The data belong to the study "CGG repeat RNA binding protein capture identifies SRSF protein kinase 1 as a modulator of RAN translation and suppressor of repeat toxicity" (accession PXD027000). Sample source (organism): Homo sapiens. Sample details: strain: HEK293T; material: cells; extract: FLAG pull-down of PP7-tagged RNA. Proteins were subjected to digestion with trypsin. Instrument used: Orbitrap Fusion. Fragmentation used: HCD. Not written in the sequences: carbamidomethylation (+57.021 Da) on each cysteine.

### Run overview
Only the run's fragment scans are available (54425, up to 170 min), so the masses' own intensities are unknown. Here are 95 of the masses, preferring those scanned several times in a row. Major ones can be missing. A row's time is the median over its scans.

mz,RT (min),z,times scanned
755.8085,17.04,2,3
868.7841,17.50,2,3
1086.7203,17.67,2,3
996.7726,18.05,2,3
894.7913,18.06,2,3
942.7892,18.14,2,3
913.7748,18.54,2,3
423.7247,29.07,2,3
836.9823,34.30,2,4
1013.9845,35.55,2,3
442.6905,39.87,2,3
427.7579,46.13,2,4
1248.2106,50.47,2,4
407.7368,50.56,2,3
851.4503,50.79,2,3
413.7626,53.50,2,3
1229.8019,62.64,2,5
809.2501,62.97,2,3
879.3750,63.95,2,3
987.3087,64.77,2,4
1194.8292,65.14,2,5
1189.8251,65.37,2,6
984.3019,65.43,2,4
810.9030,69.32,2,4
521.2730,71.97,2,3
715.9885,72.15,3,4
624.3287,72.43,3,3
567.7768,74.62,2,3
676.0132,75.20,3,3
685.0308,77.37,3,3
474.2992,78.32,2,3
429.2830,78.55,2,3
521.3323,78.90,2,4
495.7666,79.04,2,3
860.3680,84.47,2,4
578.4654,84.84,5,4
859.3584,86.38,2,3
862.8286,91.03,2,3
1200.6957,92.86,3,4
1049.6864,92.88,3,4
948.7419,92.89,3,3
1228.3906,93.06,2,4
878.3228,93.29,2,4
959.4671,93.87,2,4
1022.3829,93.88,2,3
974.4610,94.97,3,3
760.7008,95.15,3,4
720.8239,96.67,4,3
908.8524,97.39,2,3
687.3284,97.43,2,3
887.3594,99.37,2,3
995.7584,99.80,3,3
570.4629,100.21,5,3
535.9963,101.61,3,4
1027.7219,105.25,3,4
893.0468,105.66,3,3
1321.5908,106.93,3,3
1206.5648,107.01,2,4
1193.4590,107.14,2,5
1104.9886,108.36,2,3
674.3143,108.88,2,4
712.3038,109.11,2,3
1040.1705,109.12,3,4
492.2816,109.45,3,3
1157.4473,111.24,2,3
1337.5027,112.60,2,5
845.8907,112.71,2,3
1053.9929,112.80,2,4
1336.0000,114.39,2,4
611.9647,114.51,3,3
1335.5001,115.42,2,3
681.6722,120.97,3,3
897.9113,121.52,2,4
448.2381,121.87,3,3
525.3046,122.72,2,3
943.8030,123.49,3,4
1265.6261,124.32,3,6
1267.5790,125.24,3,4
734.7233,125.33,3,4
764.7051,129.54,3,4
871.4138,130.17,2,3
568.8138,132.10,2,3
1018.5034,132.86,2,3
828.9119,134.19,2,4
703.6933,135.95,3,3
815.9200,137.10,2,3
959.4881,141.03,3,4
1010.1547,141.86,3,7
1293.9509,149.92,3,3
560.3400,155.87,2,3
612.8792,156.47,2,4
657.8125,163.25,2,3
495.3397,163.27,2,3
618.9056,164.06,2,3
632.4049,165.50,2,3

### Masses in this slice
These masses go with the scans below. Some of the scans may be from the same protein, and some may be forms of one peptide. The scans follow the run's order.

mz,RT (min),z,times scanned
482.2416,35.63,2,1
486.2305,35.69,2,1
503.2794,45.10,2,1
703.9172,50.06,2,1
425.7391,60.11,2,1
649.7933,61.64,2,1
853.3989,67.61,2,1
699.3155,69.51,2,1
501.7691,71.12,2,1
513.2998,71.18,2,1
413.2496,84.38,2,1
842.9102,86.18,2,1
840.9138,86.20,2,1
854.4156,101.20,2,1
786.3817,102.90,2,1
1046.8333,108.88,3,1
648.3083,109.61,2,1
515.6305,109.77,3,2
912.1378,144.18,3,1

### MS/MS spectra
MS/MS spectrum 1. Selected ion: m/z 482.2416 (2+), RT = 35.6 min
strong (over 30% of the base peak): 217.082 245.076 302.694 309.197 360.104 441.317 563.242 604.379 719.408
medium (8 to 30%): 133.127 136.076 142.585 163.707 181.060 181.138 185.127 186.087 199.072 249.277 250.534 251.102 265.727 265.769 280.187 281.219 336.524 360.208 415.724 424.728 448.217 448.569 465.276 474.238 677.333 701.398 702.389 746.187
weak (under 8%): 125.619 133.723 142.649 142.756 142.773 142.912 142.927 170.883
Assignments: 181.138 (y1 +R(+6)); 309.197 (y2 +Q); 441.317 (y3 +K(+4)); 604.379 (y4 +Y); 302.694 (y4++); 719.408 (y5 +D); 360.208 (y5++); 424.728 (y6++ +E); 245.076 (b2 +DE); 360.104 (b3 +D); 701.398 (y5-H2O); 415.724 (y6-H2O++); 217.082 (a2); 136.076 (immonium Y)
Putative IDs:
1. DEDYK(+4)QR(+6): 99%
Protein: Heterogeneous nuclear ribonucleoprotein U (HNRNPU, Q00839)

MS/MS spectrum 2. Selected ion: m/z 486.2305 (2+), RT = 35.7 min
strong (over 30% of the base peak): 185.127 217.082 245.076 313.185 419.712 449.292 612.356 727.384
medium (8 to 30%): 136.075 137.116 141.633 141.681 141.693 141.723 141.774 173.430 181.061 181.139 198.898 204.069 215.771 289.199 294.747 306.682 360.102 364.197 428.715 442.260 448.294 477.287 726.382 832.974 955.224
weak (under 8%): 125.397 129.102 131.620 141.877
Against scan 1, this peptide measures about 7.98 Da heavier. Recurring here: that scan's b2 and b3. Shifted by that mass, divided by the ion's charge: scan 1's y3 to 449.292, y4 to 612.356, y4++ to 306.682, y5 to 727.384, y5++ to 364.197.
Assignments: 185.127 (y1 +R(+10)); 313.185 (y2 +Q); 449.292 (y3 +K(+8)); 612.356 (y4 +Y); 306.682 (y4++); 727.384 (y5 +D); 364.197 (y5++); 428.715 (y6++ +E); 245.076 (b2 +DE); 360.102 (b3 +D); 419.712 (y6-H2O++); 217.082 (a2); 136.075 (immonium Y)
Putative IDs:
1. DEDYK(+8)QR(+10): 99%
Protein: Heterogeneous nuclear ribonucleoprotein U (HNRNPU, Q00839)

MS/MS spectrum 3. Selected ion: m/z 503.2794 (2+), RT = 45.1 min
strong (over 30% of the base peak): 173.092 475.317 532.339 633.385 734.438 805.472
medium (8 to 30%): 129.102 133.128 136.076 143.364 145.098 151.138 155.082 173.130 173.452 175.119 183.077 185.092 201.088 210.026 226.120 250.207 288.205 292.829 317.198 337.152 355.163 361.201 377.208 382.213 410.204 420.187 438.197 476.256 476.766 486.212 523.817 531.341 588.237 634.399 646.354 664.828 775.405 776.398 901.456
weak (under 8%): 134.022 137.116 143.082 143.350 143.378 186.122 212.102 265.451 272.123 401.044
Assignments: 151.138 (y1 +K(+4)); 250.207 (y2 +V); 475.317 (y4 +PQ); 532.339 (y5 +G); 633.385 (y6 +T); 317.198 (y6++); 734.438 (y7 +T); 805.472 (y8 +A); 201.088 (b2 +EA); 272.123 (b3 +A); 133.128 (y1-H2O); 183.077 (b2-H2O); 355.163 (b4-H2O); 173.092 (a2); 143.082 (int(AA)); 155.082 (int(GP)); 226.120 (int(PQ))
Putative IDs:
1. EAATTGPQVK(+4): 99%
Protein: Zinc finger CCCH domain-containing protein 18 (ZC3H18, Q86VM9)

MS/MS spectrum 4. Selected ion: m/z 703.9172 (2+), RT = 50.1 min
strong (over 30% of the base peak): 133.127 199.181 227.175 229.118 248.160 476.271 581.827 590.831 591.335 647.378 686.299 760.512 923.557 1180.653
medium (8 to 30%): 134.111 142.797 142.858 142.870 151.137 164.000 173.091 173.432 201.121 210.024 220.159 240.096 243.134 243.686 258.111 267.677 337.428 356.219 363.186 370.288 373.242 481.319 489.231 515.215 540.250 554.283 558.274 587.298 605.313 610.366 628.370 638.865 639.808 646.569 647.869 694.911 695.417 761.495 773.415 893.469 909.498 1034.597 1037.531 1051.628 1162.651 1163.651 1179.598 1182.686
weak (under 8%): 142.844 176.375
Assignments: 151.137 (y1 +K(+4)); 370.288 (y3 +SK(+4)); 628.370 (y5 +EE); 923.557 (y7 +YK(+4)); 1051.628 (y8 +Q); 1180.653 (y9 +E); 590.831 (y9++); 647.378 (y10++ +L); 227.175 (b2 +LL); 356.219 (b3 +E); 1037.531 (b8); 133.127 (y1-H2O); 134.111 (y1-NH3); 481.319 (y4-H2O); 610.366 (y5-H2O); 1034.597 (y8-NH3); 1162.651 (y9-H2O); 1163.651 (y9-NH3); 581.827 (y9-H2O++); 638.865 (y10-NH3++); 554.283 (b9-NH3++); 199.181 (a2); 694.911 (parent-H2O++); 695.417 (parent-NH3++); 220.159 (int(SK(+4))); 243.134 (int(LE)); 591.335 (y9++ M+1)
Putative IDs:
1. LLEQYK(+4)EESK(+4)K(+4): 99%
Protein: Heterogeneous nuclear ribonucleoprotein U (HNRNPU, Q00839)

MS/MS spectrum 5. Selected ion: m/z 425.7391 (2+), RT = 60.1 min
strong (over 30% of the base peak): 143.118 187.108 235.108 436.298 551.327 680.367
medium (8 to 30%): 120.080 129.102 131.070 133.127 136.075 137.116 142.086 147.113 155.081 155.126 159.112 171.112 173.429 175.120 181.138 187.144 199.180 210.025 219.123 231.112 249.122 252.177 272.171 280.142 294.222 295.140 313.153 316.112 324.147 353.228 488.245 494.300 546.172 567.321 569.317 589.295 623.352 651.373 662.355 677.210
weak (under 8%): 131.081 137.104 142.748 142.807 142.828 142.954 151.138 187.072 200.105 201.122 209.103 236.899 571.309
Assignments: 181.138 (y1 +R(+6)); 252.177 (y2 +A); 436.298 (y4 +AI); 551.327 (y5 +D); 680.367 (y6 +E); 171.112 (b2 +AV); 662.355 (y6-H2O); 143.118 (a2); 316.112 (int(EDA))
Putative IDs:
1. AVEDAIAR(+6): 99%
Protein: Zinc finger CCCH domain-containing protein 18 (ZC3H18, Q86VM9)

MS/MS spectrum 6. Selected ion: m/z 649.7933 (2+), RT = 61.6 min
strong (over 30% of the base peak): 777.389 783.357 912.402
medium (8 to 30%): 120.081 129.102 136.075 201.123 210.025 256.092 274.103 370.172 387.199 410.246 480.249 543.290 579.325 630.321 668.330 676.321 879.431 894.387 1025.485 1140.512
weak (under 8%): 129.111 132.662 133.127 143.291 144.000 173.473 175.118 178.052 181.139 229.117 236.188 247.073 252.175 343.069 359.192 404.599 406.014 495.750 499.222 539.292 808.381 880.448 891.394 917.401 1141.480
Assignments: 181.139 (y1 +R(+6)); 252.175 (y2 +A); 410.246 (y4 +SA); 539.292 (y5 +E); 668.330 (y6 +E); 783.357 (y7 +D); 912.402 (y8 +E); 1025.485 (y9 +L); 1140.512 (y10 +D); 274.103 (b3 +ASD); 894.387 (y8-H2O); 256.092 (b3-H2O); 201.123 (int(DL-CO)); 229.117 (int(DL))
Putative IDs:
1. ASDLEDEESAAR(+6): 99%
Protein: Zinc finger CCCH domain-containing protein 18 (ZC3H18, Q86VM9)

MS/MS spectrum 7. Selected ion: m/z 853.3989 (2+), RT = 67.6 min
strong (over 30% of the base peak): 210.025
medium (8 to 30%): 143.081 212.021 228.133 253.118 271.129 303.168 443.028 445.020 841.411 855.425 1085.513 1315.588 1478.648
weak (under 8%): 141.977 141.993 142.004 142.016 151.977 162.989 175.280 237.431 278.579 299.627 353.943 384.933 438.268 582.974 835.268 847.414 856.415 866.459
Assignments: 855.425 (y6); 1085.513 (y8 +TE); 1315.588 (y10 +TE); 1478.648 (y11 +Y); 228.133 (b2 +VQ)
Putative IDs:
1. VQYTETEPYHNYR(+6): 75%
Protein: Zinc finger CCCH domain-containing protein 18 (ZC3H18, Q86VM9), if the peptide is right

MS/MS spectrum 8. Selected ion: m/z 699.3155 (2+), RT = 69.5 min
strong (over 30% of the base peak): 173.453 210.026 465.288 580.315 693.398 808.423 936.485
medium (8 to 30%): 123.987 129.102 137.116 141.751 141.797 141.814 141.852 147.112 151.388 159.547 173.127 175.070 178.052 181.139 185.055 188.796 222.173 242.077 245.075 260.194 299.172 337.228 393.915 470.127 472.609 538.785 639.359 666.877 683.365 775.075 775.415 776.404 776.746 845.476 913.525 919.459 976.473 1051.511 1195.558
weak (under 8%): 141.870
Assignments: 181.139 (y1 +R(+6)); 337.228 (y3 +GV); 465.288 (y5 +GA); 580.315 (y6 +D); 693.398 (y7 +L); 808.423 (y8 +D); 936.485 (y9 +Q); 1051.511 (y10 +D); 1195.558 (y12 +GS); 919.459 (y9-NH3); 185.055 (b2-H2O); 242.077 (b3-H2O); 175.070 (a2)
Putative IDs:
1. DSGSDQDLDGAGVR(+6): 99%
Protein: Zinc finger CCCH domain-containing protein 18 (ZC3H18, Q86VM9)

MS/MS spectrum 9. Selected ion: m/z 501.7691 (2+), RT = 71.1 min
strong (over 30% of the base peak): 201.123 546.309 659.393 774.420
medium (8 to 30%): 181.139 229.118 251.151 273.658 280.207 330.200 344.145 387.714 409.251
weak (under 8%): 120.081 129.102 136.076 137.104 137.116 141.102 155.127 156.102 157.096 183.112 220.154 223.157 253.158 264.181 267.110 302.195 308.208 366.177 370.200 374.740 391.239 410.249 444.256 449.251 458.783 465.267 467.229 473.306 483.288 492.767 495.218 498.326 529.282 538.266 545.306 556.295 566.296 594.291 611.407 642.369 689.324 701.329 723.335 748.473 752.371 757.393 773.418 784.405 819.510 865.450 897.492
Assignments: 181.139 (y1 +R(+6)); 280.207 (y2 +V); 409.251 (y3 +E); 546.309 (y4 +H); 273.658 (y4++); 659.393 (y5 +I); 330.200 (y5++); 774.420 (y6 +D); 387.714 (y6++); 444.256 (y7++ +I); 229.118 (b2 +DI); 344.145 (b3 +D); 594.291 (b5 +IH); 723.335 (b6 +E); 391.239 (y3-H2O); 529.282 (y4-NH3); 642.369 (y5-NH3); 757.393 (y6-NH3); 201.123 (a2); 566.296 (a5); 492.767 (parent-H2O++); 223.157 (int(IH-CO)); 251.151 (int(IH)); 267.110 (int(HE)); 366.177 (int(DIH)); 495.218 (int(DIHE))
Putative IDs:
1. DIDIHEVR(+6): 99%
Protein: Heterogeneous nuclear ribonucleoprotein U (HNRNPU, Q00839)

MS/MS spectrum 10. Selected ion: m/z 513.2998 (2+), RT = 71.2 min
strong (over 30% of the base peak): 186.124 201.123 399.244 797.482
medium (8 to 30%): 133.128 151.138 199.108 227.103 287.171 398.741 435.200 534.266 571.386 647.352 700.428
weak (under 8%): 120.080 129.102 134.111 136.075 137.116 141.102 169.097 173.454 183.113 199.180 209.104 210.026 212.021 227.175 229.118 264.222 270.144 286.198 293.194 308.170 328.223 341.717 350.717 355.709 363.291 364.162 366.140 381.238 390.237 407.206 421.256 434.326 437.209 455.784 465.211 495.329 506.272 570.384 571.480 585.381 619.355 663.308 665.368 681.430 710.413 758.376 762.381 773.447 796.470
Assignments: 151.138 (y1 +K(+4)); 264.222 (y2 +L); 363.291 (y3 +V); 434.326 (y4 +A); 571.386 (y5 +H); 286.198 (y5++); 700.428 (y6 +E); 350.717 (y6++); 797.482 (y7 +P); 399.244 (y7++); 455.784 (y8++ +L); 229.118 (b2 +DL); 663.308 (b6); 762.381 (b7 +V); 133.128 (y1-H2O); 134.111 (y1-NH3); 390.237 (y7-H2O++); 201.123 (a2); 199.108 (int(PE-CO)); 209.104 (int(HA)); 227.103 (int(PE)); 308.170 (int(HAV)); 364.162 (int(PEH)); 421.256 (int(HAVL)); 435.200 (int(PEHA)); 534.266 (int(PEHAV)); 647.352 (int(PEHAVL))
Putative IDs:
1. DLPEHAVLK(+4): 99%
Protein: Heterogeneous nuclear ribonucleoprotein U (HNRNPU, Q00839)

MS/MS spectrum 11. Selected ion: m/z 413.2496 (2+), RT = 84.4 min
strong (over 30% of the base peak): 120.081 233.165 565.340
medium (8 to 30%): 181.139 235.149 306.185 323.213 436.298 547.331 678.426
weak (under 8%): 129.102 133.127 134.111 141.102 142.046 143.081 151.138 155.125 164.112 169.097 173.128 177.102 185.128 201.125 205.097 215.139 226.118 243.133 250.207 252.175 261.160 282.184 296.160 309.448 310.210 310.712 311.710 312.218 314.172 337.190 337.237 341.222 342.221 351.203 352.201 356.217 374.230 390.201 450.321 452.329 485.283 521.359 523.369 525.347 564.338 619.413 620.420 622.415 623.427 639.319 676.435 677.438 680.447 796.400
Assignments: 181.139 (y1 +R(+6)); 252.175 (y2 +A); 323.213 (y3 +A); 436.298 (y4 +I); 565.340 (y5 +E); 678.426 (y6 +I); 261.160 (b2 +FI); 390.201 (b3 +E); 164.112 (y1-NH3); 235.149 (y2-NH3); 306.185 (y3-NH3); 547.331 (y5-H2O); 233.165 (a2); 143.081 (int(AA)); 185.128 (int(IA)); 215.139 (int(IE-CO)); 243.133 (int(IE)); 296.160 (int(EIA-H2O)); 314.172 (int(EIA)); 356.217 (int(IEI)); 120.081 (immonium F)
Putative IDs:
1. FIEIAAR(+6): 99%
Protein: Heterogeneous nuclear ribonucleoprotein U (HNRNPU, Q00839)

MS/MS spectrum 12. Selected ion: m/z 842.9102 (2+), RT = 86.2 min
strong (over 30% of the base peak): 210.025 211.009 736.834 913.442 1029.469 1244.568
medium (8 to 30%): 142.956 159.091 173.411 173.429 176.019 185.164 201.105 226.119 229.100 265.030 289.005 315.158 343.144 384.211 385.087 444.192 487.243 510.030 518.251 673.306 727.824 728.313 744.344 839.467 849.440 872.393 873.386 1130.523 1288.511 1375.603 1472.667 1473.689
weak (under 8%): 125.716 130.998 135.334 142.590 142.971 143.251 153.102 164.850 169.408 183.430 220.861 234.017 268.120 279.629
Assignments: 315.158 (y2 +CK(+8)); 487.243 (y4 +TA); 673.306 (y6 +GE); 744.344 (y7 +A); 873.386 (y8 +E); 1029.469 (y10 +GV); 1130.523 (y11 +T); 1244.568 (y12 +N); 1375.603 (y13 +M); 1472.667 (y14 +P); 736.834 (y14++); 727.824 (y14-H2O++); 185.164 (a2); 343.144 (int(PMN)); 444.192 (int(PMNT))
Putative IDs:
1. VLPMNTGVEAGETACK(+8): 99%
Protein: Ornithine aminotransferase, mitochondrial (OAT, P04181)

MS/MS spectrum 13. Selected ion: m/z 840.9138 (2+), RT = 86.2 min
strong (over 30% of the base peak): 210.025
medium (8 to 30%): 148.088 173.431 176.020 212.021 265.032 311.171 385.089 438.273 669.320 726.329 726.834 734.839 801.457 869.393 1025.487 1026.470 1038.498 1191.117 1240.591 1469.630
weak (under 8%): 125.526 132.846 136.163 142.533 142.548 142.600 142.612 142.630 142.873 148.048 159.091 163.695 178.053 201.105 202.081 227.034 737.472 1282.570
Compared with scan 12, this peptide measures about 3.99 Da lighter. Moved by the same mass: scan 12's y2 to 311.171, y6 to 669.320, y8 to 869.393, y10 to 1025.487, y12 to 1240.591.
Assignments: 311.171 (y2 +CK(+4)); 669.320 (y6); 869.393 (y8 +EA); 1025.487 (y10 +GV); 1240.591 (y12 +NT); 734.839 (y14++ +PM); 726.329 (y14-NH3++); 726.834 (y14-NH3++ M+1)
Putative IDs:
1. VLPMNTGVEAGETACK(+4): 90%
Protein: Ornithine aminotransferase, mitochondrial (OAT, P04181)

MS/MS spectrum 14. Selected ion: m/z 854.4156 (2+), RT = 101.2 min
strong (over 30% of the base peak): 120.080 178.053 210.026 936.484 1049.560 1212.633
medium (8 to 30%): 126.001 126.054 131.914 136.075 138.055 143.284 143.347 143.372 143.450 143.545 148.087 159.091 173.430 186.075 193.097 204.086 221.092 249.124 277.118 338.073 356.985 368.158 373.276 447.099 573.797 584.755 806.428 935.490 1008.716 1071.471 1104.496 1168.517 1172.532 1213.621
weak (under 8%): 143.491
Assignments: 806.428 (y6); 935.490 (y7 +E); 221.092 (b2 +GY); 368.158 (b3 +F); 193.097 (a2); 120.080 (immonium F); 136.075 (immonium Y)
Putative IDs:
1. GYFEYIEENK(+4)YSR(+6): 30%
Protein: Heterogeneous nuclear ribonucleoprotein U (HNRNPU, Q00839), if the peptide is right

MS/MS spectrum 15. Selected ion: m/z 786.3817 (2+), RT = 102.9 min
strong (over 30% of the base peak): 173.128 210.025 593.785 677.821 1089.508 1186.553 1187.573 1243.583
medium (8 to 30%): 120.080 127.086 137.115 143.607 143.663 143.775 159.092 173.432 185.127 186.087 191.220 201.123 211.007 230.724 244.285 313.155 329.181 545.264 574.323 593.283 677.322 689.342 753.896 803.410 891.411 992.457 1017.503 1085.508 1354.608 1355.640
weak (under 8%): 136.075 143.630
Assignments: 185.127 (y1 +R(+10)); 574.323 (y4 +IFE); 891.411 (y7 +SDD); 992.457 (y8 +T); 1089.508 (y9 +P); 1186.553 (y10 +P); 593.785 (y10++); 1243.583 (y11 +G); 201.123 (b2 +TV); 329.181 (b3 +Q); 1354.608 (y12-NH3); 677.322 (y12-H2O++); 173.128 (a2); 186.087 (int(QG)); 120.080 (immonium F); 677.821 (y12-H2O++ M+1)
Putative IDs:
1. TVQGPPTSDDIFER(+10): 99%
Protein: Ornithine aminotransferase, mitochondrial (OAT, P04181)

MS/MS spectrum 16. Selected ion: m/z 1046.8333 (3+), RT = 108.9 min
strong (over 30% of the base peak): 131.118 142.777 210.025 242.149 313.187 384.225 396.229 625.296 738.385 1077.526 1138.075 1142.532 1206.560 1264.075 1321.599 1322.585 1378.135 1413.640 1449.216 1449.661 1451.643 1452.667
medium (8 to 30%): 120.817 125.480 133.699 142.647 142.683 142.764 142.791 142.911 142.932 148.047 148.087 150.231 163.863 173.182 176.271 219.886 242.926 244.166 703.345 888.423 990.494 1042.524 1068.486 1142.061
Assignments: 396.229 (y4); 625.296 (y7 +GGD); 738.385 (y8 +L); 1077.526 (y23++); 1142.061 (y24++ +E); 1206.560 (y25++ +E); 1264.075 (y26++ +D); 1321.599 (y27++ +D); 1378.135 (y28++ +L); 1413.640 (y29++ +A); 242.149 (b2 +LQ); 313.187 (b3 +A); 384.225 (b4 +A)
Putative IDs:
1. LQAALDDEEAGGR(+6)PAMEPGNGSLDLGGDSAGR(+6): 90%
Protein: Heterogeneous nuclear ribonucleoprotein U (HNRNPU, Q00839)

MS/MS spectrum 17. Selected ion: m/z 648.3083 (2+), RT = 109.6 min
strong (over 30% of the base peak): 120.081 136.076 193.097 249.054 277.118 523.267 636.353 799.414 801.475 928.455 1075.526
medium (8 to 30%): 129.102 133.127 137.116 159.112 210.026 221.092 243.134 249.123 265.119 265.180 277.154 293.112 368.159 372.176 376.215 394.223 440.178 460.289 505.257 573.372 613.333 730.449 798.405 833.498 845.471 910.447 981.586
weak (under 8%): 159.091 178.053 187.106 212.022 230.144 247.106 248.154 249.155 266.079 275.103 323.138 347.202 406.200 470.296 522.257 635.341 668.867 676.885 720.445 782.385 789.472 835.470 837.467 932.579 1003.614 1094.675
Assignments: 265.180 (y2 +NK(+4)); 394.223 (y3 +E); 523.267 (y4 +E); 636.353 (y5 +I); 799.414 (y6 +Y); 928.455 (y7 +E); 1075.526 (y8 +F); 221.092 (b2 +GY); 368.159 (b3 +F); 133.127 (y1-H2O); 248.154 (y2-NH3); 376.215 (y3-H2O); 505.257 (y4-H2O); 782.385 (y6-NH3); 910.447 (y7-H2O); 193.097 (a2); 243.134 (int(IE)); 249.123 (int(FE-CO)); 265.119 (int(EY-CO)); 275.103 (int(EY-H2O)); 277.118 (int(FE)); 277.154 (int(YI)); 293.112 (int(EY)); 372.176 (int(IEE)); 406.200 (int(EYI)); 440.178 (int(YFE)); 120.081 (immonium F); 136.076 (immonium Y)
Putative IDs:
1. GYFEYIEENK(+4): 99%
Protein: Heterogeneous nuclear ribonucleoprotein U (HNRNPU, Q00839)

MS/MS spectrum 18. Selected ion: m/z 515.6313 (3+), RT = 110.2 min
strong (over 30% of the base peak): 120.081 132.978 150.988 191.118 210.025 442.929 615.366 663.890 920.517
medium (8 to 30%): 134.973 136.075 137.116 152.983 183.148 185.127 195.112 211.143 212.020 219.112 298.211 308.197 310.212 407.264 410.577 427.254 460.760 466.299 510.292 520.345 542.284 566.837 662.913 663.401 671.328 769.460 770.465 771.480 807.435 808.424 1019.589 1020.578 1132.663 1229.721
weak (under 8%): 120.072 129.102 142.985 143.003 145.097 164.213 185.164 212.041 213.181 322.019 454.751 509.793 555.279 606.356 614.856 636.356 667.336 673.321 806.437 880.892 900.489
Assignments: 185.127 (y1 +R(+10)); 298.211 (y2 +L); 427.254 (y3 +E); 542.284 (y4 +D); 671.328 (y5 +E); 807.435 (y6 +K(+8)); 920.517 (y7 +I); 460.760 (y7++); 1019.589 (y8 +V); 510.292 (y8++); 1132.663 (y9 +L); 566.837 (y9++); 1229.721 (y10 +P); 615.366 (y10++); 410.577 (y10+++); 663.890 (y11++ +P); 442.929 (y11+++); 219.112 (b2 +FA); 606.356 (y10-H2O++); 191.118 (a2); 183.148 (int(PL-CO)); 195.112 (int(PP)); 211.143 (int(PL)); 308.197 (int(PPL)); 310.212 (int(PLV)); 407.264 (int(PPLV)); 120.081 (immonium F)
Putative IDs:
1. FAPPLVIK(+8)EDELR(+10): 99%
Protein: Ornithine aminotransferase, mitochondrial (OAT, P04181)

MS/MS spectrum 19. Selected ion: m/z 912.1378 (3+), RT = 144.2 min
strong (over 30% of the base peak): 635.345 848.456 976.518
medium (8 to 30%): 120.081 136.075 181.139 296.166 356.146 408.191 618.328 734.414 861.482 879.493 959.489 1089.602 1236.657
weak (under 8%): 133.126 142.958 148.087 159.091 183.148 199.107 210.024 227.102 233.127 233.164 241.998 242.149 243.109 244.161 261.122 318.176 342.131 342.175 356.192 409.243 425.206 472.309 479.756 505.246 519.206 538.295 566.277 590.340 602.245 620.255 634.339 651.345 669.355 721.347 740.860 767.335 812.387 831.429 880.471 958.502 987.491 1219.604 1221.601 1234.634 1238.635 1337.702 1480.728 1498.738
Assignments: 181.139 (y1 +R(+6)); 296.166 (y2 +D); 425.206 (y3 +E); 538.295 (y4 +L); 635.345 (y5 +P); 318.176 (y5++); 734.414 (y6 +V); 848.456 (y7 +N); 976.518 (y8 +Q); 1089.602 (y9 +I); 1236.657 (y10 +F); 1337.702 (y11 +T); 669.355 (b5); 879.493 (b7 +PI); 1234.634 (b10 +PEE); 1498.738 (b12 +YT); 831.429 (y7-NH3); 958.502 (y8-H2O); 959.489 (y8-NH3); 479.756 (y8-H2O++); 244.161 (b2-H2O); 651.345 (b5-H2O); 861.482 (b7-H2O); 1480.728 (b12-H2O); 740.860 (b12-H2O++); 199.107 (int(PE-CO)); 227.102 (int(PE)); 233.127 (int(PY-CO)); 242.149 (int(IQ)); 243.109 (int(QN)); 261.122 (int(PY)); 342.175 (int(QNV)); 356.146 (int(PEE)); 356.192 (int(IQN)); 408.191 (int(PYF)); 505.246 (int(PYFP)); 519.206 (int(PEEY)); 618.328 (int(PYFPI)); 620.255 (int(PEEYT)); 120.081 (immonium F); 136.075 (immonium Y)
Putative IDs:
1. EK(+4)PYFPIPEEYTFIQNVPLEDR(+6): 99%
Protein: Heterogeneous nuclear ribonucleoprotein U (HNRNPU, Q00839)

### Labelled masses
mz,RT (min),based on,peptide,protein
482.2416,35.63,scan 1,DEDYK(+4)QR(+6),HNRNPU
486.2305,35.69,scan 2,DEDYK(+8)QR(+10),HNRNPU
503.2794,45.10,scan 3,EAATTGPQVK(+4),ZC3H18
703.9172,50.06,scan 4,LLEQYK(+4)EESK(+4)K(+4),HNRNPU
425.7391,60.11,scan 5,AVEDAIAR(+6),ZC3H18
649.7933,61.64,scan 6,ASDLEDEESAAR(+6),ZC3H18
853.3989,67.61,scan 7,VQYTETEPYHNYR(+6) (uncertain),"ZC3H18, if the peptide is right"
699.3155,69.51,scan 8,DSGSDQDLDGAGVR(+6),ZC3H18
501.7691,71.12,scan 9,DIDIHEVR(+6),HNRNPU
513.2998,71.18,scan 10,DLPEHAVLK(+4),HNRNPU
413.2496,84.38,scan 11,FIEIAAR(+6),HNRNPU
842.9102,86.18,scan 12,VLPMNTGVEAGETACK(+8),OAT
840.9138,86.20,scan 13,VLPMNTGVEAGETACK(+4),OAT
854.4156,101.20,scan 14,GYFEYIEENK(+4)YSR(+6) (only a guess),"HNRNPU, if the peptide is right"
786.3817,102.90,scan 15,TVQGPPTSDDIFER(+10),OAT
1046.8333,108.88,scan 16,LQAALDDEEAGGR(+6)PAMEPGNGSLDLGGDSAGR(+6),HNRNPU
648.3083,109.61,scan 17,GYFEYIEENK(+4),HNRNPU
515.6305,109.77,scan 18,FAPPLVIK(+8)EDELR(+10),OAT
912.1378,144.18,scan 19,EK(+4)PYFPIPEEYTFIQNVPLEDR(+6),HNRNPU

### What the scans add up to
- Scans 1, 2, 4, 9, 10, 11, 16, 17 and 19: 8 peptides of Heterogeneous nuclear ribonucleoprotein U (HNRNPU, Q00839). These scans cover residues 38-69, 256-265, 353-360, 463-484, 566-572, 610-616, 627-635 and 665-675 of its 825 residues. Scan 14 may belong here too.
- Scans 3, 5, 6 and 8: 4 peptides of Zinc finger CCCH domain-containing protein 18 (ZC3H18, Q86VM9). These scans cover residues 31-56, 501-510 and 937-944 of its 953 residues. Scan 7 may belong here too.
- Scans 12, 13, 15 and 18: 3 peptides of Ornithine aminotransferase, mitochondrial (OAT, P04181). These scans cover residues 33-46, 136-151 and 414-426 of its 439 residues.